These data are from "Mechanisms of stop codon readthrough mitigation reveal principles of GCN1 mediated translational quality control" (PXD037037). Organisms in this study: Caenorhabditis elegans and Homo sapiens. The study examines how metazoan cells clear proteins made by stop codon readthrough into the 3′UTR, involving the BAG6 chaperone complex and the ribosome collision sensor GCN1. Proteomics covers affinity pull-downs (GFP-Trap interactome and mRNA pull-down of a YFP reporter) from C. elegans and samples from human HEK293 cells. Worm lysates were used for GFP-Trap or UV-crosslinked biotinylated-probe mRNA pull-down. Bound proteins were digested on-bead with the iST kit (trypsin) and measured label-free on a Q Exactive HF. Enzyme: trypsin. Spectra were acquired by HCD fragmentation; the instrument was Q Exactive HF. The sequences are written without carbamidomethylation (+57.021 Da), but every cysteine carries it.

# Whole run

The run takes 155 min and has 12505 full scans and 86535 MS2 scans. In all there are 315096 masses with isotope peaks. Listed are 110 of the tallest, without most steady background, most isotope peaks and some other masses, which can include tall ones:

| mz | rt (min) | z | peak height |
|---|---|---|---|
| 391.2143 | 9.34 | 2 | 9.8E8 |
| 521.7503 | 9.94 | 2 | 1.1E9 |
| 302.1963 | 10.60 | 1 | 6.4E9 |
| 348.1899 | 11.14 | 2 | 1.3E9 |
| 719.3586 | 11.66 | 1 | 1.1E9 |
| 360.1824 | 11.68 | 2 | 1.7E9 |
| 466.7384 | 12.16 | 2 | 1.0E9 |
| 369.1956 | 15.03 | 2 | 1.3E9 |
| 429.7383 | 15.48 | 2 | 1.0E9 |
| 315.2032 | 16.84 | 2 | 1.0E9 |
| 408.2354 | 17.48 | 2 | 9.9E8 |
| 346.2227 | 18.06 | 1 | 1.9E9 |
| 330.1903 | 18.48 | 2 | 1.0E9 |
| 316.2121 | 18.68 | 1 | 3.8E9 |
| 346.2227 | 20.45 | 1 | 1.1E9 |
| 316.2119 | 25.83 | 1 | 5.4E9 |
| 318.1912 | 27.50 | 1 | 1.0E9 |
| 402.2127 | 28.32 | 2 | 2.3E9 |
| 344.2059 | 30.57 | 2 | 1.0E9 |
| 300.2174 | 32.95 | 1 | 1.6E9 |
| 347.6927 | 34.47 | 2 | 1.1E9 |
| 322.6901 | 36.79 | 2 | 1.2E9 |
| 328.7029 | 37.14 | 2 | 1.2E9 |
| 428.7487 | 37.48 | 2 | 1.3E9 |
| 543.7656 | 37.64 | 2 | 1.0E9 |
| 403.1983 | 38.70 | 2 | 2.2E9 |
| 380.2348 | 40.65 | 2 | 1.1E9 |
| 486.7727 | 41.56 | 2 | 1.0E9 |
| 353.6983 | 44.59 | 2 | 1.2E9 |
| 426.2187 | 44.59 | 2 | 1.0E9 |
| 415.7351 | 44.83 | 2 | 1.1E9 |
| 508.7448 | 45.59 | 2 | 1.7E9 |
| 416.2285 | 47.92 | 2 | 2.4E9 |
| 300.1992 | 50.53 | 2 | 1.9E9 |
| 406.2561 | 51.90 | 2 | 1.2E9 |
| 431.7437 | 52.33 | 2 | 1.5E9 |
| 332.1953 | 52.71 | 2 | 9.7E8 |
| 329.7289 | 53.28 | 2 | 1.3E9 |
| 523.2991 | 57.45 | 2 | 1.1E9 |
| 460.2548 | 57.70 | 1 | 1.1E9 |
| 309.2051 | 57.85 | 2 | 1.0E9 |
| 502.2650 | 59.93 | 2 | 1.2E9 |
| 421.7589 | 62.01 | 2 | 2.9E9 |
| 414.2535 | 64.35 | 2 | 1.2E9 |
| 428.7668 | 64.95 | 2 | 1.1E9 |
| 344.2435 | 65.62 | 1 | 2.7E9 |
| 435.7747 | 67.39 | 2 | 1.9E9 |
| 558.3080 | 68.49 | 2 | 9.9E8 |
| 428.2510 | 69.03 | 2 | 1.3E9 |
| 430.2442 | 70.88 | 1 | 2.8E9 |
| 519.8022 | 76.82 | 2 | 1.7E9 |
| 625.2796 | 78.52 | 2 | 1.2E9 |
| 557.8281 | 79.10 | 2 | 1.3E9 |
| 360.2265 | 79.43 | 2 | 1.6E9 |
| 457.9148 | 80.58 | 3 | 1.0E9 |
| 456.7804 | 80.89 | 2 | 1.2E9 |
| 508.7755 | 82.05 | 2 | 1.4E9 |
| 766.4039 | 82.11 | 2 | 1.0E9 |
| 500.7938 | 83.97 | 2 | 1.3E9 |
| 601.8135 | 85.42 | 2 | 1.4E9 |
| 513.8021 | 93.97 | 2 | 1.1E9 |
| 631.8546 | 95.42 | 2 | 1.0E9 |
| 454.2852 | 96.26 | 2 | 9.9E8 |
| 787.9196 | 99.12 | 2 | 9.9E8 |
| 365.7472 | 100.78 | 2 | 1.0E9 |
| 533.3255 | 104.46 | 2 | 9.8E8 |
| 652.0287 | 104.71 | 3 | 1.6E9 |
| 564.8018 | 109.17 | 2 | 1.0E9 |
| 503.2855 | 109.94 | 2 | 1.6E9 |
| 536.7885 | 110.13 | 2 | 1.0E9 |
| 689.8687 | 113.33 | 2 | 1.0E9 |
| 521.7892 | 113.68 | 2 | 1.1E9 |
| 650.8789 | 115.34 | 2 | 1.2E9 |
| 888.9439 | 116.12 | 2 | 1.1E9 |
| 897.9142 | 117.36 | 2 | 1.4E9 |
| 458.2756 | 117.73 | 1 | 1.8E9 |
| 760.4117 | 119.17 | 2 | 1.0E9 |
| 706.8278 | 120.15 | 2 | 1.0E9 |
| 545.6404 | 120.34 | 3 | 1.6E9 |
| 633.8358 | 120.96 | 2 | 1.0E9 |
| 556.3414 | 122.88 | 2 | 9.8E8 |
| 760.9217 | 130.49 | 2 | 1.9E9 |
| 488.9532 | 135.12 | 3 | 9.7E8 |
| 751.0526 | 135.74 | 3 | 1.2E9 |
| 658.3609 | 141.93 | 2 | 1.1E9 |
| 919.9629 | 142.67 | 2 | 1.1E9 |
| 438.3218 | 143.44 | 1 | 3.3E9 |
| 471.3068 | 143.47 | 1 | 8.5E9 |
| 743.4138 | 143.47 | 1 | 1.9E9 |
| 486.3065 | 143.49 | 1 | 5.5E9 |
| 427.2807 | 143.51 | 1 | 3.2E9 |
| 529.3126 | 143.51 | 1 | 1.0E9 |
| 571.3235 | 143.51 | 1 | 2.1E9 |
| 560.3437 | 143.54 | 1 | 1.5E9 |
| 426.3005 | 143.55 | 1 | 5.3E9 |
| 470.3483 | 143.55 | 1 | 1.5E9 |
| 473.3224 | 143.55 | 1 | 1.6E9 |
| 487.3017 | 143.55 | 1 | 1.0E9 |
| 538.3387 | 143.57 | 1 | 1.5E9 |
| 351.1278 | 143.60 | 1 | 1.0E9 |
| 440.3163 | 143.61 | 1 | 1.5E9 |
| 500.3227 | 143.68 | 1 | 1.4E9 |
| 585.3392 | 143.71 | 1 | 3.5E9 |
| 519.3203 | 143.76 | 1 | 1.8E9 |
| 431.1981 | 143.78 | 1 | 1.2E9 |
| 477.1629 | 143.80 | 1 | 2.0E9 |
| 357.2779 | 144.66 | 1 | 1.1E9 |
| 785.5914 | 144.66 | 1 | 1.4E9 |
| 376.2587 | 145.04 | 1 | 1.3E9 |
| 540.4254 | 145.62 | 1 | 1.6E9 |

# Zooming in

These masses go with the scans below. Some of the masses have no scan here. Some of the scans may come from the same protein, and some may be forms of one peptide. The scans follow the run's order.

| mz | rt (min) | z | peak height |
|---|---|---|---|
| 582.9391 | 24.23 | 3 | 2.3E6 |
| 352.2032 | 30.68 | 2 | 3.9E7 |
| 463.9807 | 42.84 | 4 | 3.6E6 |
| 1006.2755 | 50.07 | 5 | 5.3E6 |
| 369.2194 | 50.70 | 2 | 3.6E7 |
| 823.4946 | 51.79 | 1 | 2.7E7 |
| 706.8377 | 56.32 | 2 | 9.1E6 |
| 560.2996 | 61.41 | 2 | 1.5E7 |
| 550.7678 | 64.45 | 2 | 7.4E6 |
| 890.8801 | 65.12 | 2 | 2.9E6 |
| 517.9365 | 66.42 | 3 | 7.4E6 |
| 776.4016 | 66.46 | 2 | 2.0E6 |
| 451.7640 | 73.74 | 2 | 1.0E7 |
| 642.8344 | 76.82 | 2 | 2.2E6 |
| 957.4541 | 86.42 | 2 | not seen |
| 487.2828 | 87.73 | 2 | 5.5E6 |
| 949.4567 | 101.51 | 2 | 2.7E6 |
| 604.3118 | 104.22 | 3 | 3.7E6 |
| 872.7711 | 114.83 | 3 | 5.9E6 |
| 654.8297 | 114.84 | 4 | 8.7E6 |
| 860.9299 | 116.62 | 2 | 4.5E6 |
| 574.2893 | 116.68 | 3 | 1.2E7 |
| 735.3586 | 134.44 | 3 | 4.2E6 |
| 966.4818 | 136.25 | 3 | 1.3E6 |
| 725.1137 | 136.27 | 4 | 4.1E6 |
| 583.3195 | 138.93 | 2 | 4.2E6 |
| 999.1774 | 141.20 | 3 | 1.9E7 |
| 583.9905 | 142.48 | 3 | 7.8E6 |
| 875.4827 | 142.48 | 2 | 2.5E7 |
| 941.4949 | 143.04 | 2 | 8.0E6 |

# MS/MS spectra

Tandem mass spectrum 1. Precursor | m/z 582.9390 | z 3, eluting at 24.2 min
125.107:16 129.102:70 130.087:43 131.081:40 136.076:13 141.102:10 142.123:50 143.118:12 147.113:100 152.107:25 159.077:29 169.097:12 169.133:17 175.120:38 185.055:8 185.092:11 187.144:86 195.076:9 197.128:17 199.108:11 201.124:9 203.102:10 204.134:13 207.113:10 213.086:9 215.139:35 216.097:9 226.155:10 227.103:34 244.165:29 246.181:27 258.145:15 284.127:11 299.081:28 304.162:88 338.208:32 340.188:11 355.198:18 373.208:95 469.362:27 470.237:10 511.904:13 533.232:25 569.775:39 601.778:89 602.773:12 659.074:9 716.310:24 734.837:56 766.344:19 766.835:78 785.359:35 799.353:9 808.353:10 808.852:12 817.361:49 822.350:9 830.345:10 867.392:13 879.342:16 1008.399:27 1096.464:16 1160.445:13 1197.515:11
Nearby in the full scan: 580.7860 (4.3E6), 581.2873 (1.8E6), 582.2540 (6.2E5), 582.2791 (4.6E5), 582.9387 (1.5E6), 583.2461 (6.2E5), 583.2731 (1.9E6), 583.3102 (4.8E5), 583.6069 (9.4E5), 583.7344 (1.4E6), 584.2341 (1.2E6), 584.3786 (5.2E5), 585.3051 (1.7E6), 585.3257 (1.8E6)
Likeliest peptide: LTTNDGPRNEM(+15.99)EPEK
Probability: 90%
Runners-up: none found
Source protein: Coronin-7 (pod-1, K8ESK9)
Explained peaks: 147.113 y1, 373.208 y3, 601.778 y10++, 716.310 y12++, 766.835 y13++, 817.361 y14++, 215.139 b2, 129.102 y1-H2O, 130.087 y1-NH3, 258.145 y2-H2O, 355.198 y3-H2O, 569.775 y10-CH4SO++, 734.837 y13-CH4SO++, 785.359 y14-CH4SO++, 808.353 y14-H2O++, 808.852 y14-NH3++, 197.128 b2-H2O, 187.144 a2

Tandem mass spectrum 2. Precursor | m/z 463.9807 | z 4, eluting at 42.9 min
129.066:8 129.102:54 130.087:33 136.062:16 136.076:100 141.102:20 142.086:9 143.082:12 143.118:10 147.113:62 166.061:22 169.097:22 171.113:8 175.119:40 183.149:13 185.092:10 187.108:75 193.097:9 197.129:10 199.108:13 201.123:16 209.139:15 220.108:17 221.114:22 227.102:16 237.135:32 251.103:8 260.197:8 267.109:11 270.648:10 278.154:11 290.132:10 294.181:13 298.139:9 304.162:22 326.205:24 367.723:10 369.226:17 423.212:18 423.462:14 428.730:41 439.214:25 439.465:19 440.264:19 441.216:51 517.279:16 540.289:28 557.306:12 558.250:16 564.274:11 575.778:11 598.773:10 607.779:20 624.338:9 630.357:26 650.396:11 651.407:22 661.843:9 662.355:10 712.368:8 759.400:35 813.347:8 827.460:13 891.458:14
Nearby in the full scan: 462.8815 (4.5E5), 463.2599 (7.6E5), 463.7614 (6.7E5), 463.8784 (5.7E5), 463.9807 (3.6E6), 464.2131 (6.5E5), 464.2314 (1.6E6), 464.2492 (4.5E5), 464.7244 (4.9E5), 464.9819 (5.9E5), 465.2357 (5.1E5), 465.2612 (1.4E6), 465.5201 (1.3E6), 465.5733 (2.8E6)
Likeliest peptide: VHETM(+15.99)DRIESVVHER
Probability: 90%
Runners-up: none found
Source protein: Large ribosomal subunit protein uL29m (mrpl-47, Q2L6V2)
Explained peaks: 175.119 y1, 304.162 y2, 221.114 y3++, 540.289 y4, 270.648 y4++, 439.214 y14++++, 237.135 b2, 607.779 b10++, 423.212 y3-H2O, 598.773 b10-H2O++, 209.139 a2, 439.465 y14++++ iso1

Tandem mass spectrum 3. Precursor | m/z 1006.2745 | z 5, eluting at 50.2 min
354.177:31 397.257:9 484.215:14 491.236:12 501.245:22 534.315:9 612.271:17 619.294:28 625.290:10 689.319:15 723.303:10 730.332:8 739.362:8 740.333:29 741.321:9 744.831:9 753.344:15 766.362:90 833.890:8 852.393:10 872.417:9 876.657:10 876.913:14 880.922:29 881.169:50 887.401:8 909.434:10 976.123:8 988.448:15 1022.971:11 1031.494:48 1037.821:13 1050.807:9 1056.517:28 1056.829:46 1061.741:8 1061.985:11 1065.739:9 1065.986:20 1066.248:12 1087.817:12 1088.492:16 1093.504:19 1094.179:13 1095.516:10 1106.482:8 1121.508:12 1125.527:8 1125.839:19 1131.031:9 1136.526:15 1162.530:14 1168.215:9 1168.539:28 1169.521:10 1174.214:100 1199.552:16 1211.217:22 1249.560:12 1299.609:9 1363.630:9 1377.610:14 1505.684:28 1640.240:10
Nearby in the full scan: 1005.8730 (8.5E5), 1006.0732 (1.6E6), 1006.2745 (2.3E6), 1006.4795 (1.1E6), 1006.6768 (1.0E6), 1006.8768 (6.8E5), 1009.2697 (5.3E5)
Likeliest peptide: unassigned

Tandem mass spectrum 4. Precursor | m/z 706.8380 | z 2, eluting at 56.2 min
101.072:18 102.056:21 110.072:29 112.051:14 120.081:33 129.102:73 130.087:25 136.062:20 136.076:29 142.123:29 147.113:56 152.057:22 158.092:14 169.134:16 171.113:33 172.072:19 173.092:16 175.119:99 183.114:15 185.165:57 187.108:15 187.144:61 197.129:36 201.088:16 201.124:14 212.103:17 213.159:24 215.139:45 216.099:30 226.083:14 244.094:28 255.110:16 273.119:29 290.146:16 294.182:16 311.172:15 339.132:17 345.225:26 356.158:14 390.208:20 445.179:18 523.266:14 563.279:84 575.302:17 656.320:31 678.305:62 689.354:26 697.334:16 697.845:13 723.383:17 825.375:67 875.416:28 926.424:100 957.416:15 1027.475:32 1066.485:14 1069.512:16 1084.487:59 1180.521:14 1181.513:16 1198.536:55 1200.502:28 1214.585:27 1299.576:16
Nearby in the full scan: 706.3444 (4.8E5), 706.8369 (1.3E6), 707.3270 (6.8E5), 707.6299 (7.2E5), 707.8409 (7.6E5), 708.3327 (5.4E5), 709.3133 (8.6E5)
Likeliest peptide: no reliable match

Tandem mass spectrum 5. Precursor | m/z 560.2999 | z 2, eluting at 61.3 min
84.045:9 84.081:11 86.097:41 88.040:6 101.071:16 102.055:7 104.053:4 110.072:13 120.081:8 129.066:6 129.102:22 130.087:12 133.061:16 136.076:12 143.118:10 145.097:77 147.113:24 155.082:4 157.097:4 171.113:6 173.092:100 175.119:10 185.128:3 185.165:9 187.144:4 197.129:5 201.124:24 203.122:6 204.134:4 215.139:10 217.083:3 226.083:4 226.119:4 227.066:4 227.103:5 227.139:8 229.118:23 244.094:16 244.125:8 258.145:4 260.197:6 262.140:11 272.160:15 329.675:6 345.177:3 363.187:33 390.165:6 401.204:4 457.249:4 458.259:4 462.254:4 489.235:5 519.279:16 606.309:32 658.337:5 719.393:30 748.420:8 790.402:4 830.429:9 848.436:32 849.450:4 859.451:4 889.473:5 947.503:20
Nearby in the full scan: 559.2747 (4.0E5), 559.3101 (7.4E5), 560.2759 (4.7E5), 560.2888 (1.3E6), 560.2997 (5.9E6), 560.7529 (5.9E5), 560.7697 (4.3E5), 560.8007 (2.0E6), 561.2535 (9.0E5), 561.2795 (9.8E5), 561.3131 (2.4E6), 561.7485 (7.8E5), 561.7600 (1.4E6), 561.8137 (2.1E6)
Likeliest peptide: TAVELSGVTDK
Probability: 99%
Runners-up: none found
Source protein: Coronin-7 (pod-1, K8ESK9)
Explained peaks: 147.113 y1, 262.140 y2, 363.187 y3, 462.254 y4, 519.279 y5, 606.309 y6, 719.393 y7, 848.436 y8, 947.503 y9, 173.092 b2, 272.160 b3, 401.204 b4, 658.337 b7, 129.102 y1-H2O, 130.087 y1-NH3, 345.177 y3-H2O, 830.429 y8-H2O, 155.082 b2-H2O, 145.097 a2, 143.118 int. AV-CO, 157.097 int. GV, 171.113 int. AV, 201.124 int. LS, 217.083 int. TD, 229.118 int. VE, 258.145 int. LSG, 84.045 immonium E-H2O, 84.081 immonium K-NH3, 86.097 immonium L/I, 88.040 immonium D, 102.055 immonium E

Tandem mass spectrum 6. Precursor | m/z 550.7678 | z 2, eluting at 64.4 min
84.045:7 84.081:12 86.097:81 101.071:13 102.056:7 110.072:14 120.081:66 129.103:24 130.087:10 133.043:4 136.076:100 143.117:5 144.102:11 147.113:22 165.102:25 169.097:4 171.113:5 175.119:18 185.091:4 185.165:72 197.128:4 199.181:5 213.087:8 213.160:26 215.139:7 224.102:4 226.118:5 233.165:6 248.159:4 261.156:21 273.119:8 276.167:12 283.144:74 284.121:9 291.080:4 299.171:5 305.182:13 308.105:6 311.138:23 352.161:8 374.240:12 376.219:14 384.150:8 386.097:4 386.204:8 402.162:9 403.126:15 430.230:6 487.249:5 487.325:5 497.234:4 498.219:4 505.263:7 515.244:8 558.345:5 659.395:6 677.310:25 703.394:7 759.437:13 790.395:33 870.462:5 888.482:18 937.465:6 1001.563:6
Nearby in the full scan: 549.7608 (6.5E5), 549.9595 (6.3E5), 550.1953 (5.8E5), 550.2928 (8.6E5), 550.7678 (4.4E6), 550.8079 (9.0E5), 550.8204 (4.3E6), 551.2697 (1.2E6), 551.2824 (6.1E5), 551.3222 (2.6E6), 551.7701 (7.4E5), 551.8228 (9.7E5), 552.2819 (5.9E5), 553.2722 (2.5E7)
Likeliest peptide: YFLGDEAGTK
Probability: 99%
Runners-up: none found
Source protein: Nucleoporin_N domain-containing protein (npp-8, Q95Y15)
Explained peaks: 147.113 y1, 248.159 y2, 305.182 y3, 376.219 y4, 505.263 y5, 677.310 y7, 790.395 y8, 937.465 y9, 311.138 b2, 129.103 y1-H2O, 130.087 y1-NH3, 487.249 y5-H2O, 283.144 a2, 143.117 int. LG-CO, 171.113 int. LG, 84.045 immonium E-H2O, 84.081 immonium K-NH3, 86.097 immonium L/I, 102.056 immonium E, 120.081 immonium F, 136.076 immonium Y

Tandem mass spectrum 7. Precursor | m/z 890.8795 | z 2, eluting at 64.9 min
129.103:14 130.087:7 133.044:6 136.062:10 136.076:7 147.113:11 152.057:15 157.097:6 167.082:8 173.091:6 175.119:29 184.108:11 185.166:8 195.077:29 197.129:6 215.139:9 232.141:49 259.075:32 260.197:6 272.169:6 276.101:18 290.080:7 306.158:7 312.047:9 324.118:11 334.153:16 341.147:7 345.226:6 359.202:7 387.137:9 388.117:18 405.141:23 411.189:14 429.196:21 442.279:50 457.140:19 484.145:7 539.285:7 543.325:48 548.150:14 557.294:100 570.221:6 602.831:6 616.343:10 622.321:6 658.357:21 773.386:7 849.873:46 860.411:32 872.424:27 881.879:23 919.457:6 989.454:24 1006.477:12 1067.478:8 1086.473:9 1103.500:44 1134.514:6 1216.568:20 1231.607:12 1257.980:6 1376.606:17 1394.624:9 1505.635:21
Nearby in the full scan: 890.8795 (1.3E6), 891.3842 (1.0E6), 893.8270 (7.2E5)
Likeliest peptide: QM(+15.99)ECLNESDDTPLGR
Probability: 99%
Runners-up: none found
Source protein: Thioredoxin-like protein (txl-1, G5EES9)
Explained peaks: 175.119 y1, 232.141 y2, 345.226 y3, 442.279 y4, 543.325 y5, 658.357 y6, 773.386 y7, 860.411 y8, 989.454 y9, 1103.500 y10, 1216.568 y11, 1376.606 y12, 1505.635 y13, 276.101 b2, 405.141 b3, 1086.473 y10-NH3, 259.075 b2-NH3, 341.147 b3-CH4SO, 387.137 b3-H2O, 388.117 b3-NH3, 548.150 b4-NH3, 881.879 p-H2O++, 290.080 int. EC, 133.044 immonium C(cam)

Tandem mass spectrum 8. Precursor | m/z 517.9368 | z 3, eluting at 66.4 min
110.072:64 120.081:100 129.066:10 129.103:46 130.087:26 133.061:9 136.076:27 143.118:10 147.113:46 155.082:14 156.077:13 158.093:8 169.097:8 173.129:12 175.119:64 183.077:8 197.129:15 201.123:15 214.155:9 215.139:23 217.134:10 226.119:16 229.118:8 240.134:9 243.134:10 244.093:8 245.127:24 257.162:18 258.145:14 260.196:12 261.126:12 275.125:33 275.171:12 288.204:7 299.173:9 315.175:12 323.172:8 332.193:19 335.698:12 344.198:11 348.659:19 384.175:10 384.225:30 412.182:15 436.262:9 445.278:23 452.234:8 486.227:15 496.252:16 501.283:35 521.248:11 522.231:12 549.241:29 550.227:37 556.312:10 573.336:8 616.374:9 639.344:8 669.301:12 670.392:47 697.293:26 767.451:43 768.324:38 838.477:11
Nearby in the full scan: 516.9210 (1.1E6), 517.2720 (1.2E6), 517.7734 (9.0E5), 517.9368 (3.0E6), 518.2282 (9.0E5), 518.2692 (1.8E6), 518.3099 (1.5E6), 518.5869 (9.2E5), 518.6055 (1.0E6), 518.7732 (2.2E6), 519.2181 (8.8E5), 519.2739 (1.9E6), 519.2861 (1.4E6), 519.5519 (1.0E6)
Likeliest peptide: QATEHFAPPQLGQK
Probability: 99%
Runners-up: none found
Source protein: Large ribosomal subunit protein uL29m (mrpl-47, Q2L6V2)
Explained peaks: 147.113 y1, 275.171 y2, 332.193 y3, 445.278 y4, 573.336 y5, 670.392 y6, 335.698 y6++, 767.451 y7, 384.225 y7++, 838.477 y8, 129.103 y1-H2O, 130.087 y1-NH3, 257.162 y2-H2O, 258.145 y2-NH3, 556.312 y5-NH3, 183.077 b2-NH3, 412.182 b4-H2O, 549.241 b5-H2O, 550.227 b5-NH3, 275.125 b5-H2O++, 697.293 b6-NH3, 348.659 b6-H2O++, 768.324 b7-NH3, 384.175 b7-H2O++, 169.097 int. AP, 226.119 int. PQ, 299.173 int. QLG, 323.172 int. PPQ, 110.072 immonium H, 120.081 immonium F

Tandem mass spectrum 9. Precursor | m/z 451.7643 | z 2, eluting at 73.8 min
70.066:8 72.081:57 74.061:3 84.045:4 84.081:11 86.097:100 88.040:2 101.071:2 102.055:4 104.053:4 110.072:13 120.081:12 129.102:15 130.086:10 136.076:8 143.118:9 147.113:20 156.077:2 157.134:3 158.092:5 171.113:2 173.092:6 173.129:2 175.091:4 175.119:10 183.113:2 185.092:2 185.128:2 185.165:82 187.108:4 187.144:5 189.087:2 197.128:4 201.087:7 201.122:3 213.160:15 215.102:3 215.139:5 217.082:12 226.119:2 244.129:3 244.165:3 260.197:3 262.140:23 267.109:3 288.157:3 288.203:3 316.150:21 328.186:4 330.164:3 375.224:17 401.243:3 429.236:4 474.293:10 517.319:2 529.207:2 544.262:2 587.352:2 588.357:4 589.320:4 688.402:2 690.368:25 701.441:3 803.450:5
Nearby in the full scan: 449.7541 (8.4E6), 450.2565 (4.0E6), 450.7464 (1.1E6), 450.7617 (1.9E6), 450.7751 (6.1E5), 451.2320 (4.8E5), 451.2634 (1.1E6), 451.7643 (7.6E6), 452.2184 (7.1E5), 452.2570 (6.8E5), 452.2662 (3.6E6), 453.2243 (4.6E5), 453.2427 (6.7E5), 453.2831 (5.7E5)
Likeliest peptide: VITDVLDK
Probability: 99%
Runners-up: none found
Source protein: Nucleoporin_N domain-containing protein (npp-8, Q95Y15)
Explained peaks: 147.113 y1, 262.140 y2, 375.224 y3, 474.293 y4, 589.320 y5, 690.368 y6, 803.450 y7, 213.160 b2, 429.236 b4, 129.102 y1-H2O, 130.086 y1-NH3, 244.129 y2-H2O, 185.165 a2, 401.243 a4, 187.108 int. DV-CO, 187.144 int. IT-CO, 189.087 int. TD-CO, 197.128 int. IT-H2O, 215.102 int. DV, 215.139 int. IT, 217.082 int. TD, 316.150 int. TDV, 328.186 int. DVL, 330.164 int. ITD, 72.081 immonium V, 74.061 immonium T, 84.081 immonium K-NH3, 86.097 immonium L/I, 88.040 immonium D

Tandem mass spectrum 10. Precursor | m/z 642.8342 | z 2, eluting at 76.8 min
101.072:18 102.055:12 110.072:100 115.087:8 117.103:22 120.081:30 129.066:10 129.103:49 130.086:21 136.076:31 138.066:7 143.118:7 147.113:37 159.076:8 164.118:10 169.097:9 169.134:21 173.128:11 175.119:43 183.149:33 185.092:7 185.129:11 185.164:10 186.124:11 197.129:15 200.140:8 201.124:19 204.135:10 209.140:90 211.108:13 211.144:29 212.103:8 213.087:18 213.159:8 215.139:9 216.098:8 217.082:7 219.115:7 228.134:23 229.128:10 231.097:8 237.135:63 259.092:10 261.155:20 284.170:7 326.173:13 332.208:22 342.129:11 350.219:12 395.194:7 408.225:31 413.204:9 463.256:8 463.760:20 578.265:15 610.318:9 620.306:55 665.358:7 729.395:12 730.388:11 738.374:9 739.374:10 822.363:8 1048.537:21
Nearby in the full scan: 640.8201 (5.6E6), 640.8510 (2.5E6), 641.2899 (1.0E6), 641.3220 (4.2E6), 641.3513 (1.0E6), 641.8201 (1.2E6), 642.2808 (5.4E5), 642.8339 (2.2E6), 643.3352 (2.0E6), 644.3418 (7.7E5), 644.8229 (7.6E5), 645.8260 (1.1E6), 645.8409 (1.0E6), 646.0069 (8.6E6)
Likeliest peptide: HVLLSDPDFGGK
Probability: 99%
Runners-up: none found
Source protein: CBS domain-containing protein (aakg-2, O02168)
Explained peaks: 147.113 y1, 204.135 y2, 261.155 y3, 408.225 y4, 620.306 y6, 822.363 y8, 1048.537 y10, 237.135 b2, 350.219 b3, 665.358 b6, 129.103 y1-H2O, 130.086 y1-NH3, 186.124 y2-H2O, 332.208 b3-H2O, 209.140 a2, 173.128 int. LS-CO, 185.092 int. DP-CO, 185.164 int. VL-CO, 201.124 int. LS, 213.087 int. DP, 213.159 int. VL, 413.204 int. LSDP, 110.072 immonium H, 120.081 immonium F

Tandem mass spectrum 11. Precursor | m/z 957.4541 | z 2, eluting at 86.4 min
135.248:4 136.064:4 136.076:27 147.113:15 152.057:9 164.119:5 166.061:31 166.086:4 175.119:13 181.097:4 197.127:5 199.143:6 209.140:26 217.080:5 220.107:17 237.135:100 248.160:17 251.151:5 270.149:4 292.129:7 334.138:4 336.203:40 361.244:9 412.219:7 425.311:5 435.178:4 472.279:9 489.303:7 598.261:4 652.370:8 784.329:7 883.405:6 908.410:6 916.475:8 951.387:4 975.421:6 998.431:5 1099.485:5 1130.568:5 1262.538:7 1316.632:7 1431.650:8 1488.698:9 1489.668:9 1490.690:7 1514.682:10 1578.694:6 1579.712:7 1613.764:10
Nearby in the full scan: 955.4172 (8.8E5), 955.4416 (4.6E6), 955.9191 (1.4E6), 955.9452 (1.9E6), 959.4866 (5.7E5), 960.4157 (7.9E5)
Likeliest peptide: VHVM(+15.99)DGEVDTYYQLTK
Probability: 99%
Runners-up: none found
Source protein: Coronin-7 (pod-1, K8ESK9)
Explained peaks: 147.113 y1, 248.160 y2, 361.244 y3, 489.303 y4, 652.370 y5, 916.475 y7, 1130.568 y9, 1316.632 y11, 1431.650 y12, 1578.694 y13, 237.135 b2, 336.203 b3, 598.261 b5, 784.329 b7, 883.405 b8, 998.431 b9, 1099.485 b10, 1262.538 b11, 472.279 y4-NH3, 1613.764 y14-CH4SO, 209.140 a2, 217.080 int. DT, 292.129 int. YQ, 136.076 immonium Y

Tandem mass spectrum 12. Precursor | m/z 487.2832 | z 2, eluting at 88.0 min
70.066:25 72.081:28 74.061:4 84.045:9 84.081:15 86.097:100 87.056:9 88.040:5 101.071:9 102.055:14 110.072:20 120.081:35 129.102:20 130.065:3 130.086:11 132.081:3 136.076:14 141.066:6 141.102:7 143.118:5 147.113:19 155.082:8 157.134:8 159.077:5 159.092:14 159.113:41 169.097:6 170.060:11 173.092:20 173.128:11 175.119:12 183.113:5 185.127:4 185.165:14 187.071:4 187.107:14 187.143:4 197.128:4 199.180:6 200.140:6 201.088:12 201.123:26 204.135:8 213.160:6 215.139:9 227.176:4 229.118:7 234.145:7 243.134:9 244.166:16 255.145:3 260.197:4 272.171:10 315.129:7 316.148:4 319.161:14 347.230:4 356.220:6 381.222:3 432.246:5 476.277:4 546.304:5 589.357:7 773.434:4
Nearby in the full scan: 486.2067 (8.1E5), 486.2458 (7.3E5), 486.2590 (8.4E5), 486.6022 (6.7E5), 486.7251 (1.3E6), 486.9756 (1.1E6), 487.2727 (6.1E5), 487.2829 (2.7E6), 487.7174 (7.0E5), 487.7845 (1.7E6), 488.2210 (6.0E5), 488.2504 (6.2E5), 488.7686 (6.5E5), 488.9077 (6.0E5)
Likeliest peptide: SVELLIN(+0.98)GK
Probability: 80%
Runners-up: other, 20%
Source protein: Probable rho GDP-dissociation inhibitor (rhi-1, Q20496), if the peptide is right
Explained peaks: 147.113 y1, 204.135 y2, 319.161 y3, 432.246 y4, 187.107 b2, 316.148 b3, 129.102 y1-H2O, 130.086 y1-NH3, 169.097 b2-H2O, 159.113 a2, 356.220 int. ELL, 72.081 immonium V, 84.045 immonium E-H2O, 84.081 immonium K-NH3, 86.097 immonium L/I, 102.055 immonium E

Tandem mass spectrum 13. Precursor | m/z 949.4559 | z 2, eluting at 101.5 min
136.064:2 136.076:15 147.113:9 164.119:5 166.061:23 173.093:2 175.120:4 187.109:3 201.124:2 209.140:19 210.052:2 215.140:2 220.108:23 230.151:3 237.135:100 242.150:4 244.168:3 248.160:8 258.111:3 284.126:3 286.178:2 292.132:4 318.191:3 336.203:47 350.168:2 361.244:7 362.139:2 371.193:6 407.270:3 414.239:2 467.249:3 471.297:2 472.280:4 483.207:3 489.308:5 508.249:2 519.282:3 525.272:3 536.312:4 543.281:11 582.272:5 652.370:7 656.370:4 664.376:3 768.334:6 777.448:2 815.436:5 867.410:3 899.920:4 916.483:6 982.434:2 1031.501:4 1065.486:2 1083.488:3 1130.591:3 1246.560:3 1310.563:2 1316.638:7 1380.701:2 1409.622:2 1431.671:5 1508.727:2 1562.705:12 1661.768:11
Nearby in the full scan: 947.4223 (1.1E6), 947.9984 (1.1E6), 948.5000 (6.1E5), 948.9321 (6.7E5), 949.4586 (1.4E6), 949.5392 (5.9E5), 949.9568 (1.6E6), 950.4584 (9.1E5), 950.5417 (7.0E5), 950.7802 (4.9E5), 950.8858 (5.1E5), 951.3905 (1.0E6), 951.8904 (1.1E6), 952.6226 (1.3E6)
Compared with scan 11, the neutral mass is about 16.00 Da lighter. The peaks in common include that scan's y2, y3, y4, y5, y7, y9, y11 and y12. Shifted by that mass: scan 11's b5 to 582.272, b7 to 768.334, b8 to 867.410, b9 to 982.434, b10 to 1083.488.
Likeliest peptide: VHVMDGEVDTYYQLTK
Probability: 99%
Runners-up: none found
Source protein: Coronin-7 (pod-1, K8ESK9)
Explained peaks: 147.113 y1, 248.160 y2, 361.244 y3, 489.308 y4, 652.370 y5, 815.436 y6, 916.483 y7, 1031.501 y8, 1130.591 y9, 1316.638 y11, 1431.671 y12, 1562.705 y13, 1661.768 y14, 899.920 y15++, 237.135 b2, 336.203 b3, 467.249 b4, 582.272 b5, 768.334 b7, 867.410 b8, 982.434 b9, 1083.488 b10, 1246.560 b11, 1409.622 b12, 230.151 y2-H2O, 471.297 y4-H2O, 472.280 y4-NH3, 318.191 b3-H2O, 1065.486 b10-H2O, 209.140 a2, 215.140 int. LT, 242.150 int. QL, 292.132 int. YQ, 483.207 int. HVMD, 136.076 immonium Y

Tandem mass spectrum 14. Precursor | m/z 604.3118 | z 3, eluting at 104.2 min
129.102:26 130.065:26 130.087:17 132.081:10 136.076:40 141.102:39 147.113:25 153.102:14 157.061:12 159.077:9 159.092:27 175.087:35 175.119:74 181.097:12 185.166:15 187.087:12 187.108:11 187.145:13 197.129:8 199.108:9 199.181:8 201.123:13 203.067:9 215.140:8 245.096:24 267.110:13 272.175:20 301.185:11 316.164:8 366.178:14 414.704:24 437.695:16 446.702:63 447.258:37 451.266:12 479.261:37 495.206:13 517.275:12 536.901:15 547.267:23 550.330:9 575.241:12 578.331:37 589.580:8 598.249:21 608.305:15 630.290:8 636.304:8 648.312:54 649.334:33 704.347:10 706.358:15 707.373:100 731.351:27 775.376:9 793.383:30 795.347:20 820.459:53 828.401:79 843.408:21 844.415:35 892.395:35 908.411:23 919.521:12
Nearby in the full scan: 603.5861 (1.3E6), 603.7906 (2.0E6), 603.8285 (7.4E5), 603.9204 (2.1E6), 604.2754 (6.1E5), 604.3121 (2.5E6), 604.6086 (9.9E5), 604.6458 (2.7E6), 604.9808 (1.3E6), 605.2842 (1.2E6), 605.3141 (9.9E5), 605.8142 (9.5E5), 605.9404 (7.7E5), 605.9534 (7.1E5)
Likeliest peptide: VIEHVEIVPM(+15.99)TGWER
Probability: 99%
Runners-up: none found
Source protein: Complex I assembly factor TIMMDC1, mitochondrial (CELE_Y38F2AR.3, I2HAE1)
Explained peaks: 175.119 y1, 547.267 y4, 648.312 y5, 795.347 y6, 892.395 y7, 446.702 y7++, 479.261 b4, 578.331 b5, 707.373 b6, 820.459 b7, 919.521 b8, 731.351 y6-CH4SO, 828.401 y7-CH4SO, 414.704 y7-CH4SO++, 437.695 y7-H2O++, 608.305 y10-H2O++, 451.266 b8-H2O++, 185.166 a2, 159.077 int. TG, 197.129 int. VP, 245.096 int. PM(+15.99), 267.110 int. EH, 366.178 int. EHV, 159.092 immonium W

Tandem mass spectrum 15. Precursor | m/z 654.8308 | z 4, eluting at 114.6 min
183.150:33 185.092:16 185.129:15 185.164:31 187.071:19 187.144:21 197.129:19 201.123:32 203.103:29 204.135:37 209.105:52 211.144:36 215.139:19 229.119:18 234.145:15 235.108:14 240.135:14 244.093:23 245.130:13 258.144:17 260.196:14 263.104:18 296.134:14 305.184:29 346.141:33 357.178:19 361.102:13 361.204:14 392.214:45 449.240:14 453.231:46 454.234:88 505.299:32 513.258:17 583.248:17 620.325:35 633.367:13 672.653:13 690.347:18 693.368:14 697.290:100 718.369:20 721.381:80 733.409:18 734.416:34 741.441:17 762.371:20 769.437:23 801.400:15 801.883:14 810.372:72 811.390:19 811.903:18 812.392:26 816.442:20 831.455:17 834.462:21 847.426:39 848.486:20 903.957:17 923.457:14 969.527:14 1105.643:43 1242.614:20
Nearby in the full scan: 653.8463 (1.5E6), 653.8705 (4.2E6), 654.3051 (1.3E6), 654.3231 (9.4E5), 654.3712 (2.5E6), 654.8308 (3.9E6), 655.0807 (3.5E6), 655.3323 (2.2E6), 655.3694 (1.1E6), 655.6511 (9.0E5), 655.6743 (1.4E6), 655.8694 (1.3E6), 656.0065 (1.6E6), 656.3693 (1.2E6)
Likeliest peptide: AHSTADNILAVGSHGSTYITDISTGK
Probability: 99%
Runners-up: none found
Source protein: Coronin-7 (pod-1, K8ESK9)
Explained peaks: 204.135 y2, 305.184 y3, 392.214 y4, 505.299 y5, 620.325 y6, 721.381 y7, 834.462 y8, 1242.614 y12, 690.347 y13++, 762.371 y15++, 811.903 y16++, 847.426 y17++, 903.957 y18++, 209.105 b2, 296.134 b3, 583.248 b6, 697.290 b7, 810.372 b8, 923.457 b9, 816.442 y8-H2O, 453.231 b9-H2O++, 801.400 b17-H2O++, 801.883 b17-NH3++, 185.129 int. LA, 187.071 int. AD, 187.144 int. IT-CO, 197.129 int. IT-H2O, 201.123 int. IS, 215.139 int. IT, 229.119 int. DI

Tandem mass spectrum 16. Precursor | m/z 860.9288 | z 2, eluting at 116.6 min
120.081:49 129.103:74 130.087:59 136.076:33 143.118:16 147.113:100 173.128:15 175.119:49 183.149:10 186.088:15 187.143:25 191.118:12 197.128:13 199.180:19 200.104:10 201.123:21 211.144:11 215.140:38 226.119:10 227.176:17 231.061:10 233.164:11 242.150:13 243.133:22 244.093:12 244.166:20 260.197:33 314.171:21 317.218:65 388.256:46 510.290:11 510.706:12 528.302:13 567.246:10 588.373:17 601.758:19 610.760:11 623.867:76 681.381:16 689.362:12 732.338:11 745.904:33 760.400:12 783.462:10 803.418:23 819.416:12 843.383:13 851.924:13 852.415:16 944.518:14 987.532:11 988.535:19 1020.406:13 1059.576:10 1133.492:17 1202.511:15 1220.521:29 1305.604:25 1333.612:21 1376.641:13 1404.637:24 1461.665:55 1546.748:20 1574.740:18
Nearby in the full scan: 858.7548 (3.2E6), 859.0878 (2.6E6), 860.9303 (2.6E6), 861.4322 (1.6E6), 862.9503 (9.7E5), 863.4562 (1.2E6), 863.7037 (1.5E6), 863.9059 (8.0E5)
Likeliest peptide: DDEDFRNQLSLAGLK
Probability: 99%
Runners-up: none found
Source protein: Thioredoxin-like protein (txl-1, G5EES9)
Explained peaks: 147.113 y1, 260.197 y2, 317.218 y3, 388.256 y4, 588.373 y6, 623.867 y11++, 681.381 y12++, 745.904 y13++, 803.418 y14++, 231.061 b2, 1020.406 b8, 510.706 b8++, 1133.492 b9, 567.246 b9++, 1220.521 b10, 610.760 b10++, 1333.612 b11, 1404.637 b12, 1461.665 b13, 1574.740 b14, 129.103 y1-H2O, 130.087 y1-NH3, 1202.511 b10-H2O, 601.758 b10-H2O++, 1305.604 a11, 1376.641 a12, 1546.748 a14, 851.924 p-H2O++, 852.415 p-NH3++, 173.128 int. LS-CO, 201.123 int. LS, 242.150 int. QL, 120.081 immonium F

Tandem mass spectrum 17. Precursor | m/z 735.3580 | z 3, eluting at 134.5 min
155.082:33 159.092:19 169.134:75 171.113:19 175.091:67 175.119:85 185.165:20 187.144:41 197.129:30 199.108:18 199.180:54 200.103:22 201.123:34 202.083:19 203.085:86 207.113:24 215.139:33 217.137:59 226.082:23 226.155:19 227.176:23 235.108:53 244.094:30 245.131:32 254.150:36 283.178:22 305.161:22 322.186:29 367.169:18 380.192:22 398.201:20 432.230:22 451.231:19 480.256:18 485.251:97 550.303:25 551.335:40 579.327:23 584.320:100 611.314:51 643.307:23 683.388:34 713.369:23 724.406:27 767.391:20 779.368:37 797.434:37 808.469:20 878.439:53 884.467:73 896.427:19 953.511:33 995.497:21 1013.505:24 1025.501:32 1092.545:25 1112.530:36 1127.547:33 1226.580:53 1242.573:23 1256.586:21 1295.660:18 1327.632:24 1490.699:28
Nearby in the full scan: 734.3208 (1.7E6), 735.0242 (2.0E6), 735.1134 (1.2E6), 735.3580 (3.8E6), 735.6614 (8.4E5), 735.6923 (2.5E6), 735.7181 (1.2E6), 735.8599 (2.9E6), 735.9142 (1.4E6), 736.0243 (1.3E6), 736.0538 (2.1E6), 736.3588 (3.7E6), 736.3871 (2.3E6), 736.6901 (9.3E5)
Likeliest peptide: ASHALVESSETPVEGLFDMGK
Probability: 90%
Runners-up: none found
Source protein: Biogenesis of lysosome-related organelles complex 1 subunit 5 (mutd-1, Q18446)
Explained peaks: 896.427 y8, 995.497 y9, 1092.545 y10, 367.169 b4, 480.256 b5, 579.327 b6, 398.201 b8++, 1112.530 b11, 551.335 a6
Probable second peptide in the scan: AMLSGPGVYAENESNVVYFR, 3+, precursor 735.02. Ions: 175.119 y1, 203.085 b2, 485.251 y3, 584.320 y4, 683.388 y5, 713.369 b8, 797.434 y6, 884.467 y7, 1013.505 y8, 1127.547 y9, 1327.632 y11, 1490.699 y12

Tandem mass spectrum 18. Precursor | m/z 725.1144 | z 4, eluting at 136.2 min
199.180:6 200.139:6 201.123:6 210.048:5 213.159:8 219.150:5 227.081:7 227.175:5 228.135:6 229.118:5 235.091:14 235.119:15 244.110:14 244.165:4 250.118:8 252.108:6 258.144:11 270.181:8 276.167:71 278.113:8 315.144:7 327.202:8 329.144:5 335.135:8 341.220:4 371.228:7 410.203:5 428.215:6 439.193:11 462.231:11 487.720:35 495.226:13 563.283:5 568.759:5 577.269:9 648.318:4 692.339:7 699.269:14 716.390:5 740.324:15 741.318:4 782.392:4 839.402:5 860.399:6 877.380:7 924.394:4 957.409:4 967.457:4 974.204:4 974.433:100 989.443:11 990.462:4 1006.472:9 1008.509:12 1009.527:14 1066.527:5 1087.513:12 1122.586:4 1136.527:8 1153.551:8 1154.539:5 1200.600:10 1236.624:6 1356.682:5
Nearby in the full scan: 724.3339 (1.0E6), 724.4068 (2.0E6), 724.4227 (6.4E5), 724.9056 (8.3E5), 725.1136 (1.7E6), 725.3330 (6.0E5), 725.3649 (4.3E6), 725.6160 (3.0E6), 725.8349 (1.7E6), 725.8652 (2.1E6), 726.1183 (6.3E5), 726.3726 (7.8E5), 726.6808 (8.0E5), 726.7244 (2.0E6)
Likeliest peptide: WGAPVHTQEFVSTTGVLIPHYDADTR
Probability: 99%
Runners-up: none found
Source protein: Coronin-7 (pod-1, K8ESK9)
Explained peaks: 276.167 y2, 462.231 y4, 577.269 y5, 740.324 y6, 877.380 y7, 439.193 y7++, 974.433 y8, 487.720 y8++, 1087.513 y9, 1200.600 y10, 1356.682 y12, 244.110 b2, 315.144 b3, 648.318 b6, 1006.472 b9, 1153.551 b10, 957.409 y8-NH3, 1066.527 y19-NH3++, 860.399 b8-NH3, 989.443 b9-NH3, 495.226 b9-NH3++, 1136.527 b10-NH3, 568.759 b10-NH3++, 199.180 int. LI-CO, 213.159 int. VL, 227.175 int. LI, 235.119 int. PH, 258.144 int. TGV, 270.181 int. GVL, 371.228 int. TGVL, 692.339 int. PVHTQE, 699.269 int. PHYDAD

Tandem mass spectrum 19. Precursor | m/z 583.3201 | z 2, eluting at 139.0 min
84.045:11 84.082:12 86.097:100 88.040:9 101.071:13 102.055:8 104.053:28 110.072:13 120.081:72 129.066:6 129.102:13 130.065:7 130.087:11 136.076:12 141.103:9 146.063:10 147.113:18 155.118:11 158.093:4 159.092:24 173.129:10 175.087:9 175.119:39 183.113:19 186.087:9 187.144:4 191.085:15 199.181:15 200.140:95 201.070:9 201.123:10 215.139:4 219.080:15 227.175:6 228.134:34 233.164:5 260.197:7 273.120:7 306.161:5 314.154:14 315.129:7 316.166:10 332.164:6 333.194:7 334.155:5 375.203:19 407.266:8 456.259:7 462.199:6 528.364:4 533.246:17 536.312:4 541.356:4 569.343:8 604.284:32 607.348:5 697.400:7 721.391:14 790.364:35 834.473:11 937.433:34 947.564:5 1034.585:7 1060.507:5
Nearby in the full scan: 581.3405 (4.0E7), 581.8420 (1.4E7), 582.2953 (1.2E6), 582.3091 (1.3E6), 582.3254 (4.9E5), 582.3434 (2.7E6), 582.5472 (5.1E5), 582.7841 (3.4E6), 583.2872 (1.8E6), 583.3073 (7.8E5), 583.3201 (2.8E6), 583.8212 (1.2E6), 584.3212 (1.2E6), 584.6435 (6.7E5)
Likeliest peptide: MSLLNAEFLK
Probability: 99%
Runners-up: none found
Source protein: Nuclear pore complex protein npp-16 (npp-16, Q7K6X4)
Explained peaks: 147.113 y1, 260.197 y2, 407.266 y3, 536.312 y4, 607.348 y5, 721.391 y6, 834.473 y7, 947.564 y8, 1034.585 y9, 219.080 b2, 332.164 b3, 129.102 y1-H2O, 130.087 y1-NH3, 201.070 b2-H2O, 314.154 b3-H2O, 191.085 a2, 315.129 int. NAE, 462.199 int. NAEF, 84.045 immonium E-H2O, 84.082 immonium K-NH3, 86.097 immonium L/I, 102.055 immonium E, 104.053 immonium M, 120.081 immonium F

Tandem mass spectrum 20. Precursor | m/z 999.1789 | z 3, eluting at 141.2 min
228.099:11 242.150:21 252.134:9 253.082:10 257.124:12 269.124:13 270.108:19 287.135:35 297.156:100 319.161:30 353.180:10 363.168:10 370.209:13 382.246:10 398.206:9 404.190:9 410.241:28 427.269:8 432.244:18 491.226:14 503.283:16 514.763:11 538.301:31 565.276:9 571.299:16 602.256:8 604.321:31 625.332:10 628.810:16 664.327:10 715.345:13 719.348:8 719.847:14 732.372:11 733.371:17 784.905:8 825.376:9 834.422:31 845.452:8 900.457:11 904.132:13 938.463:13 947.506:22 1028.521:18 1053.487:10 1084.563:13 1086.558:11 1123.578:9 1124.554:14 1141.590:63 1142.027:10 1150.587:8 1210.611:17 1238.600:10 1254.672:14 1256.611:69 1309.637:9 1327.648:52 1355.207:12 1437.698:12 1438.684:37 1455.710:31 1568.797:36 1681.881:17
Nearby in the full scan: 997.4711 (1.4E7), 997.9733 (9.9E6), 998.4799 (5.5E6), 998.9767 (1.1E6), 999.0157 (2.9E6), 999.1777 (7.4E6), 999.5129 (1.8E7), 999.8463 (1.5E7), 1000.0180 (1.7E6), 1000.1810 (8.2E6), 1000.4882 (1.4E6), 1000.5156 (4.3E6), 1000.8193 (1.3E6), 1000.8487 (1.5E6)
Likeliest peptide: NATPAQLQSFQQLIQAN(+0.98)GHLTETALDGK
Probability: 99%
Runners-up: none found
Source protein: SXP/RAL-2 family protein Ani s 5-like cation-binding domain-containing protein (srlf-1, Q17698)
Explained peaks: 319.161 y3, 432.244 y4, 503.283 y5, 733.371 y7, 834.422 y8, 947.506 y9, 1084.563 y10, 1141.590 y11, 571.299 y11++, 1256.611 y12, 628.810 y12++, 1327.648 y13, 664.327 y13++, 1455.710 y14, 1568.797 y15, 784.905 y15++, 1681.881 y16, 1086.558 y20++, 1150.587 y21++, 1355.207 y25++, 287.135 b3, 1123.578 y11-H2O, 1124.554 y11-NH3, 1238.600 y12-H2O, 1309.637 y13-H2O, 1437.698 y14-H2O, 1438.684 y14-NH3, 719.348 y14-H2O++, 719.847 y14-NH3++, 269.124 b3-H2O, 270.108 b3-NH3, 565.276 b6-H2O, 242.150 int. QL, 257.124 int. QQ, 297.156 int. PAQ, 363.168 int. QSF, 370.209 int. QLQ, 398.206 int. TPAQ, 410.241 int. PAQL, 491.226 int. QSFQ, 538.301 int. PAQLQ, 625.332 int. PAQLQS

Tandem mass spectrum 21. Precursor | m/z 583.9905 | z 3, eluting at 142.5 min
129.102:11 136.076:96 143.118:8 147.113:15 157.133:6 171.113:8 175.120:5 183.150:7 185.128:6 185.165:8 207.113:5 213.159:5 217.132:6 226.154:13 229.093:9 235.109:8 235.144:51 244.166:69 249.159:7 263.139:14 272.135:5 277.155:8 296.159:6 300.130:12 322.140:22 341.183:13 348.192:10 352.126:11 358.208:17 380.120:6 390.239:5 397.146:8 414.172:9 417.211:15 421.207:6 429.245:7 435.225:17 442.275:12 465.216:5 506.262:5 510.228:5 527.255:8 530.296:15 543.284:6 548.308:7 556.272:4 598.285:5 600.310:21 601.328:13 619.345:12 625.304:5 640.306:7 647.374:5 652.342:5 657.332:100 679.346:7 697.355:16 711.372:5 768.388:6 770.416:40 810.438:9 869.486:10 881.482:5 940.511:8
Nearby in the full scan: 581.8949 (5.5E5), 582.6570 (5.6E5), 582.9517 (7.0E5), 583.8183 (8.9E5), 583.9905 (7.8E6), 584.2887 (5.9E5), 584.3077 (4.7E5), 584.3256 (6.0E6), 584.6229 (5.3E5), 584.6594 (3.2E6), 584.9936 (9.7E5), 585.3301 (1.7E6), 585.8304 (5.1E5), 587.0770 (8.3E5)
Likeliest peptide: YVSAYLLAVLGGNANPK
Probability: 99%
Runners-up: none found
Source protein: Large ribosomal subunit protein P2 (rplp-2.2, Q9U1X9)
Explained peaks: 147.113 y1, 244.166 y2, 358.208 y3, 429.245 y4, 543.284 y5, 600.310 y6, 657.332 y7, 770.416 y8, 869.486 y9, 263.139 b2, 421.207 b4, 697.355 b6, 810.438 b7, 881.482 b8, 129.102 y1-H2O, 226.154 y2-H2O, 341.183 y3-NH3, 640.306 y7-NH3, 679.346 b6-H2O, 235.144 a2, 143.118 int. AV-CO, 157.133 int. LA-CO, 171.113 int. AV, 185.128 int. LA, 185.165 int. VL-CO, 207.113 int. AY-CO, 213.159 int. VL, 229.093 int. GGN, 235.109 int. AY, 249.159 int. YL-CO, 277.155 int. YL, 300.130 int. NAN, 322.140 int. SAY, 348.192 int. AYL, 390.239 int. YLL, 435.225 int. SAYL, 136.076 immonium Y

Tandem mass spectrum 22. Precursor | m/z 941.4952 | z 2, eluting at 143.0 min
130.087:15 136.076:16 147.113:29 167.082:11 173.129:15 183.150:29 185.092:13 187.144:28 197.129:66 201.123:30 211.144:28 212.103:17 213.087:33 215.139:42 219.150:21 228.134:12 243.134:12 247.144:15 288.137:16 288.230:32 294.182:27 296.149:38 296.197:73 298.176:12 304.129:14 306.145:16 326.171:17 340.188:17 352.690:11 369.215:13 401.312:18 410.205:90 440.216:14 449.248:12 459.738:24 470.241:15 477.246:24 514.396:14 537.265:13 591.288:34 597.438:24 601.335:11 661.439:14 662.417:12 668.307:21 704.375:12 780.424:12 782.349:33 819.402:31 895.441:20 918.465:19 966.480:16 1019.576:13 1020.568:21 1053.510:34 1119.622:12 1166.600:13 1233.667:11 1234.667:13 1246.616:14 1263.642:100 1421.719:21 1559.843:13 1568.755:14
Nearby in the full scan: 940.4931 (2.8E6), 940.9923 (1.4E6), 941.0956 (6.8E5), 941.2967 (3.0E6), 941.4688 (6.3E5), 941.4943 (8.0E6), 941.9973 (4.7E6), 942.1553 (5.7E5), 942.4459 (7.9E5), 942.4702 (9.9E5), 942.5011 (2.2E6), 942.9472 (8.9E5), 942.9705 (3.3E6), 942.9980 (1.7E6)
Likeliest peptide: LTVFGTPLSALNMNEFK
Probability: 99%
Runners-up: none found
Source protein: Thioredoxin-like protein (txl-1, G5EES9)
Explained peaks: 147.113 y1, 294.182 y2, 537.265 y4, 668.307 y5, 782.349 y6, 895.441 y7, 966.480 y8, 1053.510 y9, 1166.600 y10, 1263.642 y11, 1421.719 y13, 1568.755 y14, 215.139 b2, 130.087 y1-NH3, 1246.616 y11-NH3, 197.129 b2-H2O, 296.197 b3-H2O, 601.335 b6-H2O, 187.144 a2, 288.137 int. FGT-H2O, 298.176 int. PLS, 306.145 int. FGT, 369.215 int. GTPL

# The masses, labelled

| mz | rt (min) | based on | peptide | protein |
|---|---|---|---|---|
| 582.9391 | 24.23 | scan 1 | LTTNDGPRNEM(+15.99)EPEK | pod-1 |
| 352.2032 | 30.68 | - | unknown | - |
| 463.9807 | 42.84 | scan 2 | VHETM(+15.99)DRIESVVHER | mrpl-47 |
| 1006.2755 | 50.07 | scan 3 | unknown | - |
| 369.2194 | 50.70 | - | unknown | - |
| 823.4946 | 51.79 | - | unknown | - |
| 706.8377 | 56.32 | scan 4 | unknown | - |
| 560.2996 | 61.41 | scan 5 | TAVELSGVTDK | pod-1 |
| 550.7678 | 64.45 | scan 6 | YFLGDEAGTK | npp-8 |
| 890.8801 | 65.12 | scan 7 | QM(+15.99)ECLNESDDTPLGR | txl-1 |
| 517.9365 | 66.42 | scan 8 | QATEHFAPPQLGQK | mrpl-47 |
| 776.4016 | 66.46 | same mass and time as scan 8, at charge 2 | QATEHFAPPQLGQK | mrpl-47 |
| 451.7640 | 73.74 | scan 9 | VITDVLDK | npp-8 |
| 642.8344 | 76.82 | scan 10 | HVLLSDPDFGGK | aakg-2 |
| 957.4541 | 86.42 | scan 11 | VHVM(+15.99)DGEVDTYYQLTK | pod-1 |
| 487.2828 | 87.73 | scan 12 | SVELLIN(+0.98)GK (uncertain) | rhi-1, if the peptide is right |
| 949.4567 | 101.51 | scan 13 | VHVMDGEVDTYYQLTK | pod-1 |
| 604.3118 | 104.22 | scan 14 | VIEHVEIVPM(+15.99)TGWER | Complex I assembly factor TIMMDC1, mitochondrial (I2HAE1) |
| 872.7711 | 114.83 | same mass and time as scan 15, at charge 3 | AHSTADNILAVGSHGSTYITDISTGK | pod-1 |
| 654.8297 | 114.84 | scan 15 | AHSTADNILAVGSHGSTYITDISTGK | pod-1 |
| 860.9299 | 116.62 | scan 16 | DDEDFRNQLSLAGLK | txl-1 |
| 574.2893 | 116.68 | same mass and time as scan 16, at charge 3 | DDEDFRNQLSLAGLK | txl-1 |
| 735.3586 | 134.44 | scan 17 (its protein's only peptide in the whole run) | ASHALVESSETPVEGLFDMGK | mutd-1 (rests on one peptide) |
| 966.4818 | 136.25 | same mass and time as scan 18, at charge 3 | WGAPVHTQEFVSTTGVLIPHYDADTR | pod-1 |
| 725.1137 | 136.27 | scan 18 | WGAPVHTQEFVSTTGVLIPHYDADTR | pod-1 |
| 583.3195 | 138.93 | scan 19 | MSLLNAEFLK | npp-16 |
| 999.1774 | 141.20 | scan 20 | NATPAQLQSFQQLIQAN(+0.98)GHLTETALDGK | srlf-1 |
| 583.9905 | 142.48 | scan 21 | YVSAYLLAVLGGNANPK | rplp-2.2 |
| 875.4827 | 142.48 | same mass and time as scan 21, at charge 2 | YVSAYLLAVLGGNANPK | rplp-2.2 |
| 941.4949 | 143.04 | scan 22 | LTVFGTPLSALNMNEFK | txl-1 |

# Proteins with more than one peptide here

- Scans 1, 5, 11, 13, 15 and 18: 5 peptides of Coronin-7 (pod-1, K8ESK9). These scans cover residues 180-216, 294-319, 366-381 and 702-716 of its 1136 residues.
- Scans 2 and 8: 2 peptides of Large ribosomal subunit protein uL29m (mrpl-47, Q2L6V2). These scans cover residues 120-134 and 165-178 of its 234 residues.
- Scans 6 and 9: 2 peptides of Nucleoporin_N domain-containing protein (npp-8, Q95Y15). These scans cover residues 807-816 and 938-945 of its 1340 residues.
- Scans 7, 16 and 22: 3 peptides of Thioredoxin-like protein (txl-1, G5EES9). These scans cover residues 8-22, 129-143 and 257-273 of its 284 residues.